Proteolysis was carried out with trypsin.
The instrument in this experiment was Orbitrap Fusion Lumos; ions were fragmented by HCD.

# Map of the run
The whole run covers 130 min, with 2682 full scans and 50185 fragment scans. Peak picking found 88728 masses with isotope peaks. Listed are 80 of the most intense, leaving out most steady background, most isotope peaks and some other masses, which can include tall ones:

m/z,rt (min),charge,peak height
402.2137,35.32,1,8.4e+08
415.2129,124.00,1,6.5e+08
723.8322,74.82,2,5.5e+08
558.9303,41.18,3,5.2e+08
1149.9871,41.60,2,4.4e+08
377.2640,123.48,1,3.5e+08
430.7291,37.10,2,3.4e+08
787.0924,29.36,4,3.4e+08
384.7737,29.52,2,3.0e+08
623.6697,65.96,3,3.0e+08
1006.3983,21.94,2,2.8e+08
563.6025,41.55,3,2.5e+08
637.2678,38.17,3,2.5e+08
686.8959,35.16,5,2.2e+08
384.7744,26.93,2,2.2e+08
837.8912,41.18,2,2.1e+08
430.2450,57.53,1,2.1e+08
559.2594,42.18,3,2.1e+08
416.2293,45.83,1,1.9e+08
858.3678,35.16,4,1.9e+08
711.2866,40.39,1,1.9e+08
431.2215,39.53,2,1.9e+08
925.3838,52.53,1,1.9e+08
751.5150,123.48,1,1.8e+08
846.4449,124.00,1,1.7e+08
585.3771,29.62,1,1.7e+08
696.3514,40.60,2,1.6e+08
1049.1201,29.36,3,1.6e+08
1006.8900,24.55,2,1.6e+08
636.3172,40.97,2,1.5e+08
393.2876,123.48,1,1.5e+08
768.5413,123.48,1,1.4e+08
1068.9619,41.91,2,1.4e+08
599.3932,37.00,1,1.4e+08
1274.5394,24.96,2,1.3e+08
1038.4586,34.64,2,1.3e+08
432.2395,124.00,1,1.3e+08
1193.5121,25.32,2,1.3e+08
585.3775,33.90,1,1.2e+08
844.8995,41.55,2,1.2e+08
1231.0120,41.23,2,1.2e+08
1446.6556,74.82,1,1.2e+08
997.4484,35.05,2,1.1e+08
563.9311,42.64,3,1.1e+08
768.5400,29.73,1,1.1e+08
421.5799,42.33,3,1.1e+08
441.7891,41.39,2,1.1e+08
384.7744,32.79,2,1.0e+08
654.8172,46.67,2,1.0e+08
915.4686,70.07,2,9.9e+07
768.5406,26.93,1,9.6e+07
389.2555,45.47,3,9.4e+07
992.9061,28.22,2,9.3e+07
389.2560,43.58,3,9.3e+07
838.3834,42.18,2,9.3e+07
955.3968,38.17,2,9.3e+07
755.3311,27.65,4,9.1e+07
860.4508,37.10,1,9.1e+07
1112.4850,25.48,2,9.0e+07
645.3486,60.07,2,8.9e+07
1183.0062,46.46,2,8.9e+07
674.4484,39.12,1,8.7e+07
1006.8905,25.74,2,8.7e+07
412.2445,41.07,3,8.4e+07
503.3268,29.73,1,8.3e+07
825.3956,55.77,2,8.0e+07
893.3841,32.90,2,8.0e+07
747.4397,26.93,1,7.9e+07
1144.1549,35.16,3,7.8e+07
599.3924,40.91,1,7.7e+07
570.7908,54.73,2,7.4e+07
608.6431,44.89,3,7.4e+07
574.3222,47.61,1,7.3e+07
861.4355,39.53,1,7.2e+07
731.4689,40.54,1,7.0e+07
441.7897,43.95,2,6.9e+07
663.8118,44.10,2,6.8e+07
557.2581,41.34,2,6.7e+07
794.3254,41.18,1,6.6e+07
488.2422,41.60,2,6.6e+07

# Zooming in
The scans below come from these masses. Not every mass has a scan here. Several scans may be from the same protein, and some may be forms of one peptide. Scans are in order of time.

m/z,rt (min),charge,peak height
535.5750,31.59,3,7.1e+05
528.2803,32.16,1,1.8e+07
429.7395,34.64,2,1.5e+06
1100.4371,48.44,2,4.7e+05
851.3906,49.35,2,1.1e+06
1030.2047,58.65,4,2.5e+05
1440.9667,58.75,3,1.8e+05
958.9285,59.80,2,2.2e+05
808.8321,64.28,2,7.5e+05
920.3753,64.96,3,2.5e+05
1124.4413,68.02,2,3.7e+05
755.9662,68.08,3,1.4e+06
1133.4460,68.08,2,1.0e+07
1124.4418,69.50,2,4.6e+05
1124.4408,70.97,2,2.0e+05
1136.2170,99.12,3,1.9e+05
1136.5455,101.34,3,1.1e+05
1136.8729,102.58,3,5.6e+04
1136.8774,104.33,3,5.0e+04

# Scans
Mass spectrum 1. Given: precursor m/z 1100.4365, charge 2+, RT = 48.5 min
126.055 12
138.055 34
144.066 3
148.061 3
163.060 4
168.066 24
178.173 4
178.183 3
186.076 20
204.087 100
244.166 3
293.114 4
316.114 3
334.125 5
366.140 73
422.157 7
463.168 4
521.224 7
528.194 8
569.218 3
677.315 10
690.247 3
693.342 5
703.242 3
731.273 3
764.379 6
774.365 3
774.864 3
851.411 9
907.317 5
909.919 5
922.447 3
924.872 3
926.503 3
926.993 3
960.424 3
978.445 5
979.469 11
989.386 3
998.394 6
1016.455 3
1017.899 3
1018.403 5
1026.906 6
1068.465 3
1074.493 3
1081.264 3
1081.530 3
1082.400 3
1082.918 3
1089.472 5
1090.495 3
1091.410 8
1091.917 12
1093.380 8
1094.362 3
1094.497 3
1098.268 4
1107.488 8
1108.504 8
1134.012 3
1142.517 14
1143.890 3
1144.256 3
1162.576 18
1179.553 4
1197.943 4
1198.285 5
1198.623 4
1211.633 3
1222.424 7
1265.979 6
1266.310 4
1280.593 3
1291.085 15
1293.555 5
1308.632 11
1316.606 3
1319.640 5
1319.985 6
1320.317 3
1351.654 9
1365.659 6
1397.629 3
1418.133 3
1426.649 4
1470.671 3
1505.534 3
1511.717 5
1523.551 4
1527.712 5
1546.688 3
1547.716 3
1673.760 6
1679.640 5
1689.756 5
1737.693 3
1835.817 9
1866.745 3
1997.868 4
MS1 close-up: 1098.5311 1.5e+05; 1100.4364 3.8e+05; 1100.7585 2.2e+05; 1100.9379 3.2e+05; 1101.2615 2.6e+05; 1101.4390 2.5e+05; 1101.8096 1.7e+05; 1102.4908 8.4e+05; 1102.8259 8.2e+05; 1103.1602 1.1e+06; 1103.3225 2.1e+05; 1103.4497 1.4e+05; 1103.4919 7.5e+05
Peptide candidates:
#1 DYEEVAVDSVEGEGEEEGEE (likely)
Matched peaks: y_1 = 148.06 | y_3-H2O = 316.11 | y_3 = 334.13 | y_4 = 463.17 | y_6-H2O = 703.24 | y_8 = 907.32 | b_10-H2O = 1089.47 | precursor-NH3²⁺ = 1091.92 | y_10 = 1093.38 | b_10 = 1107.49 | b_12 = 1293.56 | b_16 = 1737.69 | b_17 = 1866.75

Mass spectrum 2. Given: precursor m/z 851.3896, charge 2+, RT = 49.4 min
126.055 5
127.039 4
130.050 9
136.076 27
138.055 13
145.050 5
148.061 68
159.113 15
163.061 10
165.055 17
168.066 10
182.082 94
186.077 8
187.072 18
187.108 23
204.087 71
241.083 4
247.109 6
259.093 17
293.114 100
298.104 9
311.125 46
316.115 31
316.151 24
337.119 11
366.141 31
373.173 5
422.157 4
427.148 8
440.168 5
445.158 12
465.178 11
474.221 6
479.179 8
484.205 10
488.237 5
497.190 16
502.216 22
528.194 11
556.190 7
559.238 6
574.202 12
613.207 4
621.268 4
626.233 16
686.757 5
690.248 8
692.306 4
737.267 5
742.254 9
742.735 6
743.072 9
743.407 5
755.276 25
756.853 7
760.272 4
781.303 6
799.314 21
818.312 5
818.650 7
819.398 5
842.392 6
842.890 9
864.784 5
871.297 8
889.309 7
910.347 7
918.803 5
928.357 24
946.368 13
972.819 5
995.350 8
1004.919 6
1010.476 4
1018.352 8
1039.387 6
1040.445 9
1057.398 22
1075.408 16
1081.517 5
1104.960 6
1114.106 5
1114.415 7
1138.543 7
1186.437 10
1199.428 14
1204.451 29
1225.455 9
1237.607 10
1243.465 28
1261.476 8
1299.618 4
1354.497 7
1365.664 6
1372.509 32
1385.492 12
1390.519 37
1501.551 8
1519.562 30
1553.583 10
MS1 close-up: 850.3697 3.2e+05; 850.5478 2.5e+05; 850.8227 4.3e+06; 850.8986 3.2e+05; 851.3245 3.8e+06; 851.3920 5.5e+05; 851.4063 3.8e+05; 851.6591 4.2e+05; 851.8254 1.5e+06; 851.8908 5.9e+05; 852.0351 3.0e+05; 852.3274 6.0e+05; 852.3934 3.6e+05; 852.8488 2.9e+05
Peptide candidates:
#1 EC[Carbamidomethyl]ISVHVGQAGVQM[Oxidation]GN (possible)
Matched peaks: y_3 = 337.12 | y_4 = 465.18 | y_6 = 621.27 | y_7 = 692.31 | b_14²⁺ = 756.85 | precursor-CH4SO²⁺ = 819.40 | precursor-H2O²⁺ = 842.39 | precursor-H2O²⁺+i = 842.89 | b_9 = 1010.48 | b_10 = 1081.52 | b_11 = 1138.54 | b_12 = 1237.61 | y_13 = 1299.62 | b_13 = 1365.66

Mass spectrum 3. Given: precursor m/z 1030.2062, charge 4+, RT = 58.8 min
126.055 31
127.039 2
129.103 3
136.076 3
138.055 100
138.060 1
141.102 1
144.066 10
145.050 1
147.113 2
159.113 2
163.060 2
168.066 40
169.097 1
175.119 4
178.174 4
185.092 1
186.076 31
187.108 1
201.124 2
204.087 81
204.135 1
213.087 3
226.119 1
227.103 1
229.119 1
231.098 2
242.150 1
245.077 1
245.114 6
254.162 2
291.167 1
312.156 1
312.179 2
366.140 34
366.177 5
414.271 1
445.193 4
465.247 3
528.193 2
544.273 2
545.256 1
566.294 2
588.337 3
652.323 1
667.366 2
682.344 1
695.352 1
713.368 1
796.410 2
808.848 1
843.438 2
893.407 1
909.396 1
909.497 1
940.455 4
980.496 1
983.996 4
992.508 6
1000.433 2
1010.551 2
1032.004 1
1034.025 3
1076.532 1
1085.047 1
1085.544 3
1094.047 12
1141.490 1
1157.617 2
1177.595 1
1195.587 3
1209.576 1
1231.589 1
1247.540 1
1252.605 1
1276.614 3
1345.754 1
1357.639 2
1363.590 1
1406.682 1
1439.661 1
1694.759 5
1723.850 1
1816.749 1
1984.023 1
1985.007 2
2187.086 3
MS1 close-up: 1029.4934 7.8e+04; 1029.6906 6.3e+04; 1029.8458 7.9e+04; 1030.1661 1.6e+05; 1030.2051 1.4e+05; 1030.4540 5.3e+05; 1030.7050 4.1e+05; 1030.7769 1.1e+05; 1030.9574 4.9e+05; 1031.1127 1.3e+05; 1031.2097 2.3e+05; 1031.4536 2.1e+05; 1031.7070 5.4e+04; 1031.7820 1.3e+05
Peptide candidates:
#1 VEHVTFNFTLENQIHR with an N-glycan of about 2134 Da, composition not settled (probable)
Matched peaks: HexNAc fragment = 138.06 | HexNAc fragment = 144.07 | HexNAc-2H2O = 168.07 | y_1 = 175.12 | HexNAc-H2O = 186.08 | a_2 = 201.12 | HexNAc = 204.09 | b_2 = 229.12 | int. QI = 242.15 | y_2 = 312.18 | HexHexNAc = 366.14 | b_3 = 366.18 | b_4 = 465.25 | Hex2HexNAc = 528.19 | b_5 = 566.29 | y_5 = 667.37 | b_6-H2O = 695.35 | b_6 = 713.37 | y_6 = 796.41 | y_7 = 909.50 | Y1²⁺ = 1094.05 | y_9 = 1157.62 | Y2²⁺ = 1195.59 | Y3²⁺ = 1276.61 | Y4²⁺ = 1357.64 | Y0 = 1984.02 | Y1 = 2187.09

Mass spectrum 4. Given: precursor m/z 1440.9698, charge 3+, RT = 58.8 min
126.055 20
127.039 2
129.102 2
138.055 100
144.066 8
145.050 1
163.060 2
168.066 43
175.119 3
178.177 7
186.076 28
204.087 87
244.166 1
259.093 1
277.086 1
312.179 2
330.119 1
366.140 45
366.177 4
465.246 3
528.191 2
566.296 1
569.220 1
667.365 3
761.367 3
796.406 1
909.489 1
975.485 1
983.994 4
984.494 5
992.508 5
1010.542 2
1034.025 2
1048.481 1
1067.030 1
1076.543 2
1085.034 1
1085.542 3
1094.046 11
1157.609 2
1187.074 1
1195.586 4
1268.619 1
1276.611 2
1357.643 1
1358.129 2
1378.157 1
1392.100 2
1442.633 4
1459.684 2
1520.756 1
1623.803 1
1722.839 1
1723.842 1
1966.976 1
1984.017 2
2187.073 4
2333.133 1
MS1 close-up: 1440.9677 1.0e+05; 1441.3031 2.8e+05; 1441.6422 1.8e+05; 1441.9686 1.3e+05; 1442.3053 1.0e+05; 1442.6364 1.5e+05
Peptide candidates:
#1 VEHVTFNFTLENQIHR, glycosylated (about 2337 Da of glycan, composition uncertain) (probable)
Matched peaks: HexNAc fragment = 138.06 | HexNAc fragment = 144.07 | HexNAc-2H2O = 168.07 | y_1 = 175.12 | HexNAc-H2O = 186.08 | HexNAc = 204.09 | y_2 = 312.18 | HexHexNAc = 366.14 | b_3 = 366.18 | b_4 = 465.25 | Hex2HexNAc = 528.19 | b_5 = 566.30 | y_5 = 667.37 | y_6 = 796.41 | y_7 = 909.49 | y_8 = 1010.54 | Y1²⁺ = 1094.05 | y_9 = 1157.61 | Y2²⁺ = 1195.59 | Y2+Fuc²⁺ = 1268.62 | Y3²⁺ = 1276.61 | Y4²⁺ = 1357.64 | Y0 = 1984.02 | Y1 = 2187.07 | Y1+Fuc = 2333.13

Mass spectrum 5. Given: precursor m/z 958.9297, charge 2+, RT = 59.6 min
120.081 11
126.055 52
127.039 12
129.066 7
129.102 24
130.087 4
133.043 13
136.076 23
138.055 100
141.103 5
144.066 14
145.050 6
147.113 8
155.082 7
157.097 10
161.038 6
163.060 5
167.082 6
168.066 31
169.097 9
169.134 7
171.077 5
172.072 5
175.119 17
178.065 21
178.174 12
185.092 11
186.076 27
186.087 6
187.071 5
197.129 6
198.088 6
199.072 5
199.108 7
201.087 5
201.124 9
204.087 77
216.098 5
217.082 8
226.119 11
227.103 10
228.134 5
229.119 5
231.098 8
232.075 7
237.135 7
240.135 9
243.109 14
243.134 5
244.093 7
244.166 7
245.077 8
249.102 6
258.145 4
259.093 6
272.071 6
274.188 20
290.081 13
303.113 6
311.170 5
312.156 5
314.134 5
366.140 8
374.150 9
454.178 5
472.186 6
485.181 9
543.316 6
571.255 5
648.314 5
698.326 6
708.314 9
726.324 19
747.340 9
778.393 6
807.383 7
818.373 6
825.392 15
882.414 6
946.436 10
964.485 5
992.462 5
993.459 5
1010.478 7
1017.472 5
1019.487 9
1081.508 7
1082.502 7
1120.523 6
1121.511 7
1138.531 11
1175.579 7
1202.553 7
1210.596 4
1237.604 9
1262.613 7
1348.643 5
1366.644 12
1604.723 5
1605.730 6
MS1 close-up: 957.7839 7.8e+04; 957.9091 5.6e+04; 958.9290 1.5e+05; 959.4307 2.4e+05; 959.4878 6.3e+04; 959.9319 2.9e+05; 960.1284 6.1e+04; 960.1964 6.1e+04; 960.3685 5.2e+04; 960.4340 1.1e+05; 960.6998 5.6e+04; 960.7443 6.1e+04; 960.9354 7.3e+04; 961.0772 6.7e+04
Peptide candidates:
#1 EC[Carbamidomethyl]ISVHVGQAGVQMGNAC[Carbamidomethyl] (probable)
Matched peaks: imm(C(cam)) = 133.04 | y_1-H2O = 161.04 | y_2-H2O = 232.08 | b_2-H2O = 272.07 | b_2 = 290.08 | b_4-H2O = 472.19 | b_5-H2O = 571.26 | a_6 = 698.33 | b_6-H2O = 708.31 | b_6 = 726.32 | b_7-H2O = 807.38 | b_7 = 825.39 | b_8 = 882.41 | b_9-H2O = 992.46 | b_9-H2O+i = 993.46 | b_9 = 1010.48 | b_10 = 1081.51 | b_10+i = 1082.50 | b_11-H2O = 1120.52 | b_11-NH3 = 1121.51 | b_11 = 1138.53 | b_12 = 1237.60 | b_13-NH3 = 1348.64

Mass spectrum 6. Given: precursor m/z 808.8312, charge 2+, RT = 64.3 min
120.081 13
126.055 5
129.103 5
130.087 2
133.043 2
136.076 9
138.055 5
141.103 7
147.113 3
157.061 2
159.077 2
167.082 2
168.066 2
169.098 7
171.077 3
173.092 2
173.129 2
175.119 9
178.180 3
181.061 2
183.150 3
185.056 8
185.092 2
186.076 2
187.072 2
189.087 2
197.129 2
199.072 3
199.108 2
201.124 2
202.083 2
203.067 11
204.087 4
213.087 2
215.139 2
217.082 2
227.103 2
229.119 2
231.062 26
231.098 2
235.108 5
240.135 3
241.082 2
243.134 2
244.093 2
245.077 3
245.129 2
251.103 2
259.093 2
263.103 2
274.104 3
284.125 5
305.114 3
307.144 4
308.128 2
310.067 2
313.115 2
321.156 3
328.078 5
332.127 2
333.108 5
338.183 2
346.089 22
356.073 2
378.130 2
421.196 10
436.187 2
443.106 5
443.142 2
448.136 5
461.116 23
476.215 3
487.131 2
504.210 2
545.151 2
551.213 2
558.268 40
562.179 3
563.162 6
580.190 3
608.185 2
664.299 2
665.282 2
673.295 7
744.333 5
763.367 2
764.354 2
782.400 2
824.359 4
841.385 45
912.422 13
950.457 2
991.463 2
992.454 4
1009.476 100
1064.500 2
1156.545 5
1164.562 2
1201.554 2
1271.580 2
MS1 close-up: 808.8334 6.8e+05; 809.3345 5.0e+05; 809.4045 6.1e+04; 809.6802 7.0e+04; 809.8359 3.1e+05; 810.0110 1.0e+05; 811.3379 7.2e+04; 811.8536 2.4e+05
Peptide candidates:
#1 DDDDFPAPADGYYR (confident)
Matched peaks: imm(F) = 120.08 | imm(Y) = 136.08 | int. PA-CO = 141.10 | int. AD-CO = 159.08 | int. PA = 169.10 | y_1 = 175.12 | int. AD = 187.07 | a_2 = 203.07 | b_2 = 231.06 | int. DF-CO = 235.11 | int. APA = 240.14 | int. ADG = 244.09 | int. FP = 245.13 | int. DF = 263.10 | int. PAD = 284.13 | y_2-NH3 = 321.16 | b_3-H2O = 328.08 | y_2 = 338.18 | b_3 = 346.09 | int. DDF = 378.13 | y_7²⁺ = 421.20 | b_4-H2O = 443.11 | b_4 = 461.12 | int. PADGY = 504.21 | y_4 = 558.27 | a_5 = 580.19 | b_5 = 608.19 | y_5 = 673.30 | y_6 = 744.33 | y_7-NH3 = 824.36 | y_7 = 841.39 | y_8 = 912.42 | y_9-H2O = 991.46 | y_9-NH3 = 992.45 | y_9 = 1009.48 | y_10 = 1156.55 | y_11 = 1271.58

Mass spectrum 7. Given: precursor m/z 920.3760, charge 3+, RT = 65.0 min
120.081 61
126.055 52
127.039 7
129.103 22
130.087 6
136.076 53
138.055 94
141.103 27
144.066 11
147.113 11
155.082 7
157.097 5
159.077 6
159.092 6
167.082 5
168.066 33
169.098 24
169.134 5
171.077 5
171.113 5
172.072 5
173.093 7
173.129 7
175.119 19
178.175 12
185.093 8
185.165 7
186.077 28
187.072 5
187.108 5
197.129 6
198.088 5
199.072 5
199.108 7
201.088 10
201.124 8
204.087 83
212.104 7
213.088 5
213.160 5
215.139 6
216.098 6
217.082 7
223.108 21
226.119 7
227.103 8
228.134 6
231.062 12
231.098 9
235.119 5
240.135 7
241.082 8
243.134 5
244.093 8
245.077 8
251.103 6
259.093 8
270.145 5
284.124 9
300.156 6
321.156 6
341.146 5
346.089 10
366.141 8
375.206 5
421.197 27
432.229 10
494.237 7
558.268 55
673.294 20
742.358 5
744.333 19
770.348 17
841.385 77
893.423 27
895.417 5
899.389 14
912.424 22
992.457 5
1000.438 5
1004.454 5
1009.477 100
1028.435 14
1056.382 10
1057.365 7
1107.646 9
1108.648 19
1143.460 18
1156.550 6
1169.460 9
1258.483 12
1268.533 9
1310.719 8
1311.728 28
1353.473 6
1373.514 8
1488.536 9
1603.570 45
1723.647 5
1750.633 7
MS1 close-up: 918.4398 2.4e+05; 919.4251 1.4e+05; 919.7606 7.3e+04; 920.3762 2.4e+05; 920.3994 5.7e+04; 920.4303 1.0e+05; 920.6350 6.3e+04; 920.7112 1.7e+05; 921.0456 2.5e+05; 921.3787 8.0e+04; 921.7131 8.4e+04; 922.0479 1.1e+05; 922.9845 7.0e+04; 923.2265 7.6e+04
Compared with scan 6, this peptide measures about 1142.46 Da heavier. The peaks in common include scan 6's y_4, y_5, y_6, y_7, y_7²⁺, y_8, y_9 and y_10. Moved by the same mass: that scan's b_2 to 1373.51 (b_11 here), b_3 to 1488.54 (b_12 here), b_4 to 1603.57 (b_13 here), b_5 to 1750.63 (b_14 here).
Peptide candidates:
#1 SYSRFEEEDDDDDFPAPADGYYR (confident)
Matched peaks: imm(F) = 120.08 | imm(Y) = 136.08 | int. PA-CO = 141.10 | int. AD-CO = 159.08 | int. PA = 169.10 | y_1 = 175.12 | int. AD = 187.07 | int. ED-CO = 217.08 | a_2 = 223.11 | int. DD = 231.06 | int. EE-CO = 231.10 | int. APA = 240.14 | int. EE-H2O = 241.08 | int. ADG = 244.09 | int. ED = 245.08 | b_2 = 251.10 | int. EE = 259.09 | int. PAD = 284.12 | b_5²⁺ = 321.16 | int. PADG = 341.15 | int. DDD = 346.09 | y_7²⁺ = 421.20 | b_4 = 494.24 | y_4 = 558.27 | y_5 = 673.29 | a_6 = 742.36 | y_6 = 744.33 | b_6 = 770.35 | y_7 = 841.39 | b_7 = 899.39 | y_8 = 912.42 | y_9-NH3 = 992.46 | a_8 = 1000.44 | y_9 = 1009.48 | b_8 = 1028.44 | b_9 = 1143.46 | y_10 = 1156.55 | b_10 = 1258.48 | b_11 = 1373.51 | b_12 = 1488.54 | b_13 = 1603.57 | b_14 = 1750.63

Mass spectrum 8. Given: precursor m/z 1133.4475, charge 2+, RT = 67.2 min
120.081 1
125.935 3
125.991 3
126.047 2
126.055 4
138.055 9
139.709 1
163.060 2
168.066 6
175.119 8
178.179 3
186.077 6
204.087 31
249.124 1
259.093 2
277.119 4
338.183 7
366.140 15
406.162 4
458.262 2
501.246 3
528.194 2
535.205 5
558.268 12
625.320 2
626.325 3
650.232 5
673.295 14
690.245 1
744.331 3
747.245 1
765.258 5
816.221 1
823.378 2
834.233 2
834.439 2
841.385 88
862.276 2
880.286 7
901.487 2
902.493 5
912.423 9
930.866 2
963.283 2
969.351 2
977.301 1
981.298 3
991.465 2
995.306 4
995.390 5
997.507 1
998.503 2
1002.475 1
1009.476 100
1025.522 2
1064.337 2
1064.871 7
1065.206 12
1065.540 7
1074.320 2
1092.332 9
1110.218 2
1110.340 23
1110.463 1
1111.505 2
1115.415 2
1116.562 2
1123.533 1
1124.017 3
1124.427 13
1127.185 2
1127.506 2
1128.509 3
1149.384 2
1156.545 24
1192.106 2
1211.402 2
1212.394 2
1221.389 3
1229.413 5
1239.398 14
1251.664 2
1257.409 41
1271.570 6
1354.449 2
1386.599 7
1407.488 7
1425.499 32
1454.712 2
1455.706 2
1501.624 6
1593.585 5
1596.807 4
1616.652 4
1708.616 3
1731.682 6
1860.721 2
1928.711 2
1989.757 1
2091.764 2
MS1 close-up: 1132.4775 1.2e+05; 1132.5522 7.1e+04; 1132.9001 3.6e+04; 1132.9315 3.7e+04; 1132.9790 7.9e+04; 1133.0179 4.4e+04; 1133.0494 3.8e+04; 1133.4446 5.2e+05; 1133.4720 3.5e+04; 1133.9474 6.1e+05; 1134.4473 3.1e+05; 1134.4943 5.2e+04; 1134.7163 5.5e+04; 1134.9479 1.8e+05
Relative to scan 7, the neutral mass is about 493.23 Da lighter. The peaks in common include scan 7's y_1, y_4, y_5, y_6, y_7, y_8, y_9 and y_10. Moved by the same mass: that scan's b_6 to 277.12 (b_2 here), b_7 to 406.16 (b_3 here), b_8 to 535.21 (b_4 here), b_9 to 650.23 (b_5 here), b_10 to 765.26 (b_6 here).
Peptide candidates:
#1 FEEEDDDDDFPAPADGYYR (confident)
Matched peaks: imm(F) = 120.08 | y_1 = 175.12 | a_2 = 249.12 | int. EE = 259.09 | b_2 = 277.12 | y_2 = 338.18 | b_3 = 406.16 | y_3 = 501.25 | b_4 = 535.21 | y_4 = 558.27 | b_5 = 650.23 | y_5 = 673.30 | y_6 = 744.33 | b_6-H2O = 747.25 | b_6 = 765.26 | y_7-H2O = 823.38 | y_7 = 841.39 | b_7-H2O = 862.28 | b_7 = 880.29 | y_8 = 912.42 | y_16²⁺ = 930.87 | b_8-H2O = 977.30 | y_9-H2O = 991.47 | b_8 = 995.31 | y_17²⁺ = 995.39 | y_9 = 1009.48 | b_9-H2O = 1092.33 | b_9 = 1110.34 | precursor-H2O²⁺ = 1124.43 | y_10 = 1156.55 | a_10 = 1229.41 | b_10-H2O = 1239.40 | b_10 = 1257.41 | y_11 = 1271.57 | y_12 = 1386.60 | b_12-H2O = 1407.49 | b_12 = 1425.50 | y_13 = 1501.62 | b_14 = 1593.59 | y_14 = 1616.65 | b_15 = 1708.62 | y_15 = 1731.68 | y_16 = 1860.72 | b_17 = 1928.71 | y_17 = 1989.76 | b_18 = 2091.76

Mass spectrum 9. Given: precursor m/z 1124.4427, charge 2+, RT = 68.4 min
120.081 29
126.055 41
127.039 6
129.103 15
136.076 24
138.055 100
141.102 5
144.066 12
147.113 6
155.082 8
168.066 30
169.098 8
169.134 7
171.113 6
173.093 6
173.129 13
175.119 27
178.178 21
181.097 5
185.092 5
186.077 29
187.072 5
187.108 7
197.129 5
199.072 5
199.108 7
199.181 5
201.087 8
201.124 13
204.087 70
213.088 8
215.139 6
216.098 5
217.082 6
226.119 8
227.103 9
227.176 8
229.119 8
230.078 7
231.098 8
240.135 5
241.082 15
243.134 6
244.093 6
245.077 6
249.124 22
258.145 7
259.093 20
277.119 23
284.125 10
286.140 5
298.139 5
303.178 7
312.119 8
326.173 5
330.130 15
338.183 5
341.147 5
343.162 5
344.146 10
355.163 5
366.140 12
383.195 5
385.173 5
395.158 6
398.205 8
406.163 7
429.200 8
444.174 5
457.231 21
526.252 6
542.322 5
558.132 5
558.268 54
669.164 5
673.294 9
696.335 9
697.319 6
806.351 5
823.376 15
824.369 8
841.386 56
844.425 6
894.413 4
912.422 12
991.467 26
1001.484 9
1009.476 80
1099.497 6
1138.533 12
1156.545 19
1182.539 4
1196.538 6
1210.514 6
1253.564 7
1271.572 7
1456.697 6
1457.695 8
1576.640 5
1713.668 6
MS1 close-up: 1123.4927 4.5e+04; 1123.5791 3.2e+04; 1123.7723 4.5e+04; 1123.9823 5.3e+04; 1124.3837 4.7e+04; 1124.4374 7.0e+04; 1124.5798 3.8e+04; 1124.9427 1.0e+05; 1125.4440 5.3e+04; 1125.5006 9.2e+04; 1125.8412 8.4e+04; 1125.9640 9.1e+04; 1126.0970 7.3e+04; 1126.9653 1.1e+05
Peptide candidates:
#1 FEEEDDD[Dehydrated]DDFPAPADGYYR (unlikely)
#2 FEEED[Dehydrated]DDDDFPAPADGYYR (unlikely)
#3 FEEEDD[Dehydrated]DDDFPAPADGYYR (unlikely)
#4 FEEEDDDD[Dehydrated]DFPAPADGYYR (unlikely)
Matched peaks for the first candidate: imm(F) = 120.08 | imm(Y) = 136.08 | y_1 = 175.12 | int. APA = 240.14 | int. ADG = 244.09 | a_2 = 249.12 | b_2 = 277.12 | int. PAD = 284.13 | y_2 = 338.18 | int. PADG = 341.15 | int. APAD = 355.16 | b_3 = 406.16 | y_4 = 558.27 | y_5 = 673.29 | y_7-H2O = 823.38 | y_7 = 841.39 | y_8-H2O = 894.41 | y_8 = 912.42 | y_9-H2O = 991.47 | y_9 = 1009.48 | y_10-H2O = 1138.53 | y_10 = 1156.55 | y_11-H2O = 1253.56 | y_11 = 1271.57 | y_15 = 1713.67

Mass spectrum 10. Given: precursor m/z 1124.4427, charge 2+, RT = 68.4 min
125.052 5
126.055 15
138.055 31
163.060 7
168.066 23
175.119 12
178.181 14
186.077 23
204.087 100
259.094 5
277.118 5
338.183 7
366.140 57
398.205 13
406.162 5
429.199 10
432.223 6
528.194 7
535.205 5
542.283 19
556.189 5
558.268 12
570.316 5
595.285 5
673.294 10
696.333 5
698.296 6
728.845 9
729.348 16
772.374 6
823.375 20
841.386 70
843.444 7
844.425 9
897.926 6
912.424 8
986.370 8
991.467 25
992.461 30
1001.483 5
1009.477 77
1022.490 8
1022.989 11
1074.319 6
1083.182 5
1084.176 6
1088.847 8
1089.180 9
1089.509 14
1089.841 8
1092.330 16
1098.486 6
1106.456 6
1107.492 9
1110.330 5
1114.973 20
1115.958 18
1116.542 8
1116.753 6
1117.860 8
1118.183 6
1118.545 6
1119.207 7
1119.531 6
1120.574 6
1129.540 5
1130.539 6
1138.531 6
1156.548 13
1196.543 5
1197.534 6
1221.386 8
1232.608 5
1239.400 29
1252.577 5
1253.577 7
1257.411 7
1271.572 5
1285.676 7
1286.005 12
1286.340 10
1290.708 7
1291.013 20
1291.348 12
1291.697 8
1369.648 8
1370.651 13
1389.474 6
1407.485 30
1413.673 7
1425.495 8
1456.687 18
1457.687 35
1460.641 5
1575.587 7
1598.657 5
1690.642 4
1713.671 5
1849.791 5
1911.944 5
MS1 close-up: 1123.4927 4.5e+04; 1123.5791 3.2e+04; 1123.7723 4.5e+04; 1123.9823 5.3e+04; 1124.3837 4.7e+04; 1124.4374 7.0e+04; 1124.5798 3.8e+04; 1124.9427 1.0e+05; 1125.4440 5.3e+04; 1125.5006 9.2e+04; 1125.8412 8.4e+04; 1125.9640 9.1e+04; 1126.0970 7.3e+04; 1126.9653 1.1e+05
Peptide candidates:
#1 FEEEDDD[Dehydrated]DDFPAPADGYYR (unlikely)
#2 FEEEDD[Dehydrated]DDDFPAPADGYYR (unlikely)
#3 FEEEDDDD[Dehydrated]DFPAPADGYYR (unlikely)
#4 FEEED[Dehydrated]DDDDFPAPADGYYR (unlikely)
Matched peaks for the first candidate: y_1 = 175.12 | b_2 = 277.12 | y_2 = 338.18 | b_3 = 406.16 | b_4 = 535.21 | y_4 = 558.27 | y_5 = 673.29 | y_7-H2O = 823.38 | y_7 = 841.39 | y_8 = 912.42 | y_9-H2O = 991.47 | y_9 = 1009.48 | b_9-H2O = 1074.32 | b_9 = 1092.33 | y_10-H2O = 1138.53 | y_10 = 1156.55 | b_10-H2O = 1221.39 | b_10 = 1239.40 | y_11 = 1271.57 | b_12-H2O = 1389.47 | b_12 = 1407.49 | b_14 = 1575.59 | y_14 = 1598.66 | y_15 = 1713.67

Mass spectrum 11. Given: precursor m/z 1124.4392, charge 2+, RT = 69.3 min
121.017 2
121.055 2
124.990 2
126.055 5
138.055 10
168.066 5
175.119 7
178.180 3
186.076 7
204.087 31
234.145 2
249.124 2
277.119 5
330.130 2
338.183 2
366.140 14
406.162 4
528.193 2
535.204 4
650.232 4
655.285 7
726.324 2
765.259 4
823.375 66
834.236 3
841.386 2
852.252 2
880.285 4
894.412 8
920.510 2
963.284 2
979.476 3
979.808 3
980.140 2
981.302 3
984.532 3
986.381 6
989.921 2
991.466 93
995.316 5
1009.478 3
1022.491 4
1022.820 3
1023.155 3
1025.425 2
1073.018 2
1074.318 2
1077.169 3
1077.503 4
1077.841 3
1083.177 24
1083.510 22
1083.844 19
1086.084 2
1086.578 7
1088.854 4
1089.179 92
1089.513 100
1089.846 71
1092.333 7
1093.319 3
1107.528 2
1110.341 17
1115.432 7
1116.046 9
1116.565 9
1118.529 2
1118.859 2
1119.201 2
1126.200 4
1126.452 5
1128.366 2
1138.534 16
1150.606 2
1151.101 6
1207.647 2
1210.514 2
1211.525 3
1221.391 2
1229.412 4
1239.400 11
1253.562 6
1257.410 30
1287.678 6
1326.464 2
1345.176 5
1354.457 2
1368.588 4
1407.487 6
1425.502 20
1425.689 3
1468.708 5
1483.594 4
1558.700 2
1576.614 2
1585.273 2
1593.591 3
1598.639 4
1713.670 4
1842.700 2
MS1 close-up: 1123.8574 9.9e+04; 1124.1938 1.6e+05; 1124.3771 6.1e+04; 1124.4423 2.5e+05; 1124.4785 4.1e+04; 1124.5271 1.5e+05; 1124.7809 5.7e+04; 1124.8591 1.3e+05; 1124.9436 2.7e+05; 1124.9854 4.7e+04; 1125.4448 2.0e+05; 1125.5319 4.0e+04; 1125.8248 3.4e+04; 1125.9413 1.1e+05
Against scan 8, this peptide measures about 18.02 Da lighter. Recurring here: scan 8's b_7, b_8, b_9, b_10, b_12, b_14, y_1 and y_2. Moved by the same mass: that scan's y_5 to 655.29, y_6 to 726.32, y_7 to 823.38, y_8 to 894.41, y_9 to 991.47.
Peptide candidates:
#1 FEEEDDDDDFPAPAD[Dehydrated]GYYR (probable)
Matched peaks: y_1 = 175.12 | a_2 = 249.12 | b_2 = 277.12 | y_2 = 338.18 | b_3 = 406.16 | b_4 = 535.20 | b_5 = 650.23 | y_5 = 655.29 | y_6 = 726.32 | b_6 = 765.26 | y_7 = 823.38 | b_7 = 880.29 | y_8 = 894.41 | y_17²⁺ = 986.38 | y_9 = 991.47 | b_8 = 995.32 | b_9-H2O = 1092.33 | b_9 = 1110.34 | precursor-H2O²⁺ = 1115.43 | y_10 = 1138.53 | a_10 = 1229.41 | b_10-H2O = 1239.40 | y_11 = 1253.56 | b_10 = 1257.41 | a_11 = 1326.46 | b_11 = 1354.46 | y_12 = 1368.59 | b_12-H2O = 1407.49 | b_12 = 1425.50 | b_14 = 1593.59 | y_14 = 1598.64 | y_15 = 1713.67 | y_16 = 1842.70

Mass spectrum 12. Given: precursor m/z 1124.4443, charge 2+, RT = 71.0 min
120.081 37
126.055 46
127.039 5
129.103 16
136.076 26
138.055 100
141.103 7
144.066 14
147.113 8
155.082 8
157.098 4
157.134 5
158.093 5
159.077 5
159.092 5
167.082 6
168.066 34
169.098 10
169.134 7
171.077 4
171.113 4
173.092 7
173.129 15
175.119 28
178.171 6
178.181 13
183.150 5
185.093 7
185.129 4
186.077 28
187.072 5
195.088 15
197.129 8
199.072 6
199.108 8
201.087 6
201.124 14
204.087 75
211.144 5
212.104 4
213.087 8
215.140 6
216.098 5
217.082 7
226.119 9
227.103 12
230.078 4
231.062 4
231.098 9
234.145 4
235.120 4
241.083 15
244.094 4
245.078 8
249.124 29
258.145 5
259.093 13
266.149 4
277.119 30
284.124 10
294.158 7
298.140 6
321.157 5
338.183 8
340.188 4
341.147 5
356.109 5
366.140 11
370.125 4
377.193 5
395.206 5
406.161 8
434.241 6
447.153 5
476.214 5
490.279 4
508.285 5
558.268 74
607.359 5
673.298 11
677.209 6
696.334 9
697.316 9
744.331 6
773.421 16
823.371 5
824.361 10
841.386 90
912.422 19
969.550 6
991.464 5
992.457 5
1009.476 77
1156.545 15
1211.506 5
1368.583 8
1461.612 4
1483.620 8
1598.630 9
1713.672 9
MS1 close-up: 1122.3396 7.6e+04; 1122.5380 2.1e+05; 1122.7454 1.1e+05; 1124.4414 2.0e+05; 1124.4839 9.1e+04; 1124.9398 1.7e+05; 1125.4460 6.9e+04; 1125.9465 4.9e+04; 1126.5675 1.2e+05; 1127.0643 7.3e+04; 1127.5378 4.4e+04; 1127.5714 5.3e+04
Peptide candidates:
#1 FEEEDDDD[Dehydrated]DFPAPADGYYR (possible)
#2 FEEEDDDDD[Dehydrated]FPAPADGYYR (possible)
#3 FEEEDDD[Dehydrated]DDFPAPADGYYR (unlikely)
Matched peaks for the first candidate: imm(F) = 120.08 | imm(Y) = 136.08 | int. PA-CO = 141.10 | y_1-NH3 = 158.09 | int. AD-CO = 159.08 | int. PA = 169.10 | y_1 = 175.12 | int. AD = 187.07 | int. ED-CO = 217.08 | int. DD = 231.06 | int. EE-CO = 231.10 | int. EE-H2O = 241.08 | int. ADG = 244.09 | int. ED = 245.08 | a_2 = 249.12 | int. EE = 259.09 | int. PAP = 266.15 | b_2 = 277.12 | int. PAD = 284.12 | y_2-NH3 = 321.16 | y_2 = 338.18 | int. PADG = 341.15 | b_3 = 406.16 | y_4 = 558.27 | y_5 = 673.30 | y_6 = 744.33 | y_7-H2O = 823.37 | y_7-NH3 = 824.36 | y_7 = 841.39 | y_8 = 912.42 | y_9-H2O = 991.46 | y_9-NH3 = 992.46 | y_9 = 1009.48 | y_10 = 1156.55 | y_12 = 1368.58 | y_13 = 1483.62 | y_14 = 1598.63 | y_15 = 1713.67

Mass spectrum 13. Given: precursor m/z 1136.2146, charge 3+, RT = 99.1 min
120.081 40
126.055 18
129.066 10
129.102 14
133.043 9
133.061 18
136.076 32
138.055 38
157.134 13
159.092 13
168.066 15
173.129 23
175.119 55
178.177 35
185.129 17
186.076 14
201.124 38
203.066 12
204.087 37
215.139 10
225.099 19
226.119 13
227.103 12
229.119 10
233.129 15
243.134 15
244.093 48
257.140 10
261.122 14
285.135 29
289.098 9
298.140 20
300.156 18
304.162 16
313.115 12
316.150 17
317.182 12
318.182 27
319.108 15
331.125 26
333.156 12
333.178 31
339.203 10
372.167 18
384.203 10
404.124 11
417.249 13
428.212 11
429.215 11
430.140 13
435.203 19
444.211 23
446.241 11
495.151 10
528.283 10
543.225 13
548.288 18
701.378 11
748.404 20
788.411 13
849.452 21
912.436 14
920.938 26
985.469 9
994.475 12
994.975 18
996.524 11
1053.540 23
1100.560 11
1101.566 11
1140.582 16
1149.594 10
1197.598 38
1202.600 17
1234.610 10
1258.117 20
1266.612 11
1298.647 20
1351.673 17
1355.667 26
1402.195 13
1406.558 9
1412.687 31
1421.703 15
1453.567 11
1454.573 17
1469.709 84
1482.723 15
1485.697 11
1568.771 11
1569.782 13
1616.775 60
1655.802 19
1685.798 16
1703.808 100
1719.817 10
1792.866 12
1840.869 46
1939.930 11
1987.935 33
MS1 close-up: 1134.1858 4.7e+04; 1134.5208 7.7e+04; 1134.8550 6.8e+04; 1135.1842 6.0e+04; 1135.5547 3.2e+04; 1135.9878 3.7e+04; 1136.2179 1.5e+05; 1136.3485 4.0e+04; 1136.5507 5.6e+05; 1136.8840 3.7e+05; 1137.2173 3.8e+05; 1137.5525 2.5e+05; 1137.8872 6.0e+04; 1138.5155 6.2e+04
Peptide candidates:
#1 LSDQC[Carbamidomethyl]TGLQGFLVFHSFGGGTGSGFTSLLMER (confident)
Matched peaks: imm(F) = 120.08 | imm(C(cam)) = 133.04 | a_2 = 173.13 | y_1 = 175.12 | b_2 = 201.12 | int. SD = 203.07 | int. HS = 225.10 | int. DQ = 244.09 | int. FH-CO = 257.14 | int. FH = 285.14 | int. QC[Carbamidomethyl] = 289.10 | b_3-H2O = 298.14 | y_2 = 304.16 | int. SDQ-H2O = 313.12 | b_3 = 316.15 | int. GFL = 318.18 | int. C[Carbamidomethyl]TG = 319.11 | int. SDQ = 331.13 | int. QGF = 333.16 | int. FHS = 372.17 | int. VFH = 384.20 | int. DQC[Carbamidomethyl] = 404.12 | int. GFLV = 417.25 | y_3 = 435.20 | b_4 = 444.21 | int. LQGF = 446.24 | y_4 = 548.29 | y_6 = 748.40 | y_7 = 849.45 | y_18-NH3²⁺ = 912.44 | y_18²⁺ = 920.94 | y_19-H2O²⁺ = 985.47 | y_19²⁺ = 994.48 | y_19²⁺+i = 994.98 | y_8 = 996.52 | y_9 = 1053.54 | y_21²⁺ = 1100.56 | y_10 = 1140.58 | y_11 = 1197.60 | y_23²⁺ = 1202.60 | y_24-NH3²⁺ = 1258.12 | y_24²⁺ = 1266.61 | y_12 = 1298.65 | y_26²⁺ = 1351.67 | y_13 = 1355.67 | y_27²⁺ = 1402.20 | y_14 = 1412.69 | y_15 = 1469.71 | y_16 = 1616.78 | b_15-H2O = 1685.80 | b_15 = 1703.81 | y_18 = 1840.87 | y_19 = 1987.94

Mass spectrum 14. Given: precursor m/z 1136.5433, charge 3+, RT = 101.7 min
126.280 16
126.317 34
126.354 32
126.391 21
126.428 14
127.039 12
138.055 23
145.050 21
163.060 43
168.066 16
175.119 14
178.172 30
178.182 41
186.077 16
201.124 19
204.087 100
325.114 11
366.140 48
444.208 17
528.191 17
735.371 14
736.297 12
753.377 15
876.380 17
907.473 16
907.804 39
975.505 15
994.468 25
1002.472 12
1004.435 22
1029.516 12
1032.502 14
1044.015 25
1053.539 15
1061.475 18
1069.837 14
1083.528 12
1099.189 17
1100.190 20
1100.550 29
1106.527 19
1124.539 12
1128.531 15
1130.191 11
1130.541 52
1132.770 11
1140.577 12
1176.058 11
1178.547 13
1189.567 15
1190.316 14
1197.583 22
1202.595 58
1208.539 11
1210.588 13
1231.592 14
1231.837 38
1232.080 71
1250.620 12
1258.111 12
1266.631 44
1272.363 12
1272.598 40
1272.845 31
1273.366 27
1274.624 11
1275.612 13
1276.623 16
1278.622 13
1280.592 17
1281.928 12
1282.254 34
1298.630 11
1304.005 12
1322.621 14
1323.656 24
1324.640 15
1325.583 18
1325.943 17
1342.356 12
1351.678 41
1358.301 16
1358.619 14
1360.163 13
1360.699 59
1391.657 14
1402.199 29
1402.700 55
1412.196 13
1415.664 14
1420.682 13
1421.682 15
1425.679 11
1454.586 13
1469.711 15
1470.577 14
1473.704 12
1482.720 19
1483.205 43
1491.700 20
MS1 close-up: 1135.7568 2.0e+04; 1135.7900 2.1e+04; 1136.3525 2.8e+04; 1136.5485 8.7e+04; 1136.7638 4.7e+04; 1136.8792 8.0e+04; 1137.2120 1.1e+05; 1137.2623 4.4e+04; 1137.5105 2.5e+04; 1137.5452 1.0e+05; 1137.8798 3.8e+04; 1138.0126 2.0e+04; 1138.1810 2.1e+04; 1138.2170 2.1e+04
Peptide candidates:
#1 LSDQ[Deamidated]C[Carbamidomethyl]TGLQGFLVFHSFGGGTGSGFTSLLMER (possible)
Matched peaks: y_1 = 175.12 | b_2 = 201.12 | b_8 = 876.38 | y_19²⁺ = 994.47 | b_9 = 1004.44 | y_20²⁺ = 1044.02 | y_9 = 1053.54 | b_10 = 1061.48 | y_30³⁺ = 1069.84 | y_21²⁺ = 1100.55 | precursor-H2O³⁺ = 1130.54 | y_10 = 1140.58 | y_11 = 1197.58 | y_23²⁺ = 1202.60 | b_11 = 1208.54 | y_24-NH3²⁺ = 1258.11 | y_24²⁺ = 1266.63 | y_12 = 1298.63 | y_26²⁺ = 1351.68 | y_27²⁺ = 1402.20 | y_27²⁺+i = 1402.70 | b_13 = 1420.68 | b_28-H2O²⁺ = 1421.68 | y_15 = 1469.71 | y_28-NH3²⁺ = 1473.70

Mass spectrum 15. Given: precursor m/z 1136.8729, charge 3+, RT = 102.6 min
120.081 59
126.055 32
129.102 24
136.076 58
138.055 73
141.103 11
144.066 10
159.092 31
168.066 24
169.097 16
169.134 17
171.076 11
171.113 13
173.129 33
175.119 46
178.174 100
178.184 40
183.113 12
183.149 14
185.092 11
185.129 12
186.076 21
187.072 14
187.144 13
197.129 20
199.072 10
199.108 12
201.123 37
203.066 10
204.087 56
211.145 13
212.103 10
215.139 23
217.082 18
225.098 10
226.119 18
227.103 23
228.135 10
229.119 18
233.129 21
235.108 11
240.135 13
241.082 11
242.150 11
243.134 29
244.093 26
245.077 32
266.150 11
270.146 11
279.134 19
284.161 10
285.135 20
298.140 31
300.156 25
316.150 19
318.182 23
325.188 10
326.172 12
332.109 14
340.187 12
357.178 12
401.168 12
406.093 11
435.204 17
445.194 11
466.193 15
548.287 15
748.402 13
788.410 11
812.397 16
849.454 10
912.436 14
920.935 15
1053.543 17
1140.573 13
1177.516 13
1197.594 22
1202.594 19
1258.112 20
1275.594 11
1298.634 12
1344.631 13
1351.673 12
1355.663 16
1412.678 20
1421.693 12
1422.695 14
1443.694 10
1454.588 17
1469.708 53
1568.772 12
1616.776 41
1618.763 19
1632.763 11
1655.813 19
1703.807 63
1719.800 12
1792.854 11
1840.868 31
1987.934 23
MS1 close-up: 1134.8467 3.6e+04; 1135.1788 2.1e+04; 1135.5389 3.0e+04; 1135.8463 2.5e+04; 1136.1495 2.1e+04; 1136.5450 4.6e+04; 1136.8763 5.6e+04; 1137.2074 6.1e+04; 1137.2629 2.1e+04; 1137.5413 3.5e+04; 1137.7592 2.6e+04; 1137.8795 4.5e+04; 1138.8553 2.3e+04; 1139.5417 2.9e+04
Peptide candidates:
#1 LSDQ[Deamidated]C[Carbamidomethyl]TGLQGFLVFHSFGGGTGSGFTSLLMER as its M+1 isotope (likely)
#2 LSDQ[Deamidated]C[Carbamidomethyl]TGLQ[Deamidated]GFLVFHSFGGGTGSGFTSLLMER (unlikely)
Matched peaks for the first candidate: imm(F) = 120.08 | a_2 = 173.13 | y_1 = 175.12 | b_2-H2O = 183.11 | b_2 = 201.12 | b_3-H2O = 298.14 | b_3 = 316.15 | int. GFL = 318.18 | int. SDQ[Deamidated] = 332.11 | y_3 = 435.20 | b_4 = 445.19 | y_4 = 548.29 | y_6 = 748.40 | y_7 = 849.45 | y_18²⁺ = 920.94 | y_9 = 1053.54 | y_10 = 1140.57 | y_11 = 1197.59 | y_23²⁺ = 1202.59 | y_24-NH3²⁺ = 1258.11 | y_12 = 1298.63 | y_26²⁺ = 1351.67 | y_13 = 1355.66 | y_14 = 1412.68 | y_15 = 1469.71 | y_16 = 1616.78 | y_17 = 1703.81 | y_18 = 1840.87 | y_19 = 1987.93

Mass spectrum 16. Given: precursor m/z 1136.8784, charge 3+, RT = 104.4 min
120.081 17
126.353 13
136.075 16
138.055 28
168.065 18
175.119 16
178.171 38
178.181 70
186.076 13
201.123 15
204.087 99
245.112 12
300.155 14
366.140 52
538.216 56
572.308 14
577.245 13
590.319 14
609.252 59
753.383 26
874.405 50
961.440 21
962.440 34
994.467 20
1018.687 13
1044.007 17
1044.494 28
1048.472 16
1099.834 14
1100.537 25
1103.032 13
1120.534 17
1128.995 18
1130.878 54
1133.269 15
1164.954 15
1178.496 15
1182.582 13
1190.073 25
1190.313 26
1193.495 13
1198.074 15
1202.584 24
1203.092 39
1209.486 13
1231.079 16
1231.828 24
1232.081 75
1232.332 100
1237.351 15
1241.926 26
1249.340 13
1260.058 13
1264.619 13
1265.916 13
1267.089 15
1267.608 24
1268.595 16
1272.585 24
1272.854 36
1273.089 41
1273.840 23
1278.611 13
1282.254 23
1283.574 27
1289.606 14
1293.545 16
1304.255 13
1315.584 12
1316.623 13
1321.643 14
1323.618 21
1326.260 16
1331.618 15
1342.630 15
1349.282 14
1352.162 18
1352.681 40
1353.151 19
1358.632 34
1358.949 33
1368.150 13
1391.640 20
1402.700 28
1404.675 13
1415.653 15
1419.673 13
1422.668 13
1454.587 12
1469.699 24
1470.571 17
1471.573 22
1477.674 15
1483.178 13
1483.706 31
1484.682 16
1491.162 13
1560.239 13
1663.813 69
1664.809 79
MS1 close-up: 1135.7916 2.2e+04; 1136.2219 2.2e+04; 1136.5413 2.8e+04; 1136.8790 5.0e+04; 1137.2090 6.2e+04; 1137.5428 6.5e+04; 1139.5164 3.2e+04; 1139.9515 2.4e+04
Peptide candidates:
#1 LSDQC[Carbamidomethyl]TGLQ[Deamidated]GFLVFHSFGGGTGSGFTSLLMER as its M+1 isotope (likely)
Matched peaks: imm(F) = 120.08 | y_1 = 175.12 | b_2 = 201.12 | b_17-NH3²⁺ = 961.44 | y_19²⁺ = 994.47 | y_20²⁺ = 1044.01 | y_21²⁺ = 1100.54 | precursor-NH3³⁺ = 1130.88 | y_23²⁺ = 1202.58 | y_23²⁺+i = 1203.09 | y_24²⁺ = 1267.09 | y_26²⁺ = 1352.16 | y_27²⁺ = 1402.70 | y_15 = 1469.70

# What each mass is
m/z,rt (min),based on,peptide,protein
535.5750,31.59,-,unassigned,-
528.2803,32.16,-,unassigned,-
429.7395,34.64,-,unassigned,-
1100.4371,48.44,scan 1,DYEEVAVDSVEGEGEEEGEE (uncertain),"Tubulin alpha chain (A0A3Q1LUJ2), if the peptide is right"
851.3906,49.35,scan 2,EC[Carbamidomethyl]ISVHVGQAGVQM[Oxidation]GN (only a guess),"Tuba4a (or a close relative), if the peptide is right"
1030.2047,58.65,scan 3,"VEHVTFNFTLENQIHR with an N-glycan of about 2134 Da, composition not settled",Sv2a
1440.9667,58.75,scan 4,VEHVTFNFTLENQIHR plus an N-glycan near 2337 Da; its composition is open,Sv2a
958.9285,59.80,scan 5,EC[Carbamidomethyl]ISVHVGQAGVQMGNAC[Carbamidomethyl],Tuba4a
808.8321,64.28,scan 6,DDDDFPAPADGYYR,Sv2a
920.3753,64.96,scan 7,SYSRFEEEDDDDDFPAPADGYYR,Sv2a
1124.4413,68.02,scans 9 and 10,FEEEDDD[Dehydrated]DDFPAPADGYYR (site uncertain),Sv2a
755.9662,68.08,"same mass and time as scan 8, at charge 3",FEEEDDDDDFPAPADGYYR,Sv2a
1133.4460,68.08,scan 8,FEEEDDDDDFPAPADGYYR,Sv2a
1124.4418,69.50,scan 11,FEEEDDDDDFPAPAD[Dehydrated]GYYR,Sv2a
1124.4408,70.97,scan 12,FEEEDDDD[Dehydrated]DFPAPADGYYR (site uncertain),Sv2a
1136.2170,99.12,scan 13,LSDQC[Carbamidomethyl]TGLQGFLVFHSFGGGTGSGFTSLLMER,Tuba4a
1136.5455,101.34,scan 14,LSDQ[Deamidated]C[Carbamidomethyl]TGLQGFLVFHSFGGGTGSGFTSLLMER (only a guess),"Tuba4a, if the peptide is right"
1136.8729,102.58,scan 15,LSDQ[Deamidated]C[Carbamidomethyl]TGLQGFLVFHSFGGGTGSGFTSLLMER as its M+1 isotope (uncertain),Tuba4a
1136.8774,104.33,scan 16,LSDQC[Carbamidomethyl]TGLQ[Deamidated]GFLVFHSFGGGTGSGFTSLLMER as its M+1 isotope (uncertain),"Tuba4a, if the peptide is right"

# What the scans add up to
- Scans 3, 4, 6, 7, 8, 10, 11 and 12: 4 peptides of Synaptic vesicle glycoprotein 2A (Sv2a, Q9JIS5). These scans cover residues 45-67 and 492-507 of its 742 residues. Scan 9 may belong here too.
- Scans 5, 13 and 15: 2 peptides of Tubulin alpha-4A chain (Tuba4a, P68368). These scans cover residues 3-20 and 125-156 of its 448 residues. Scans 2, 14 and 16 may belong here too.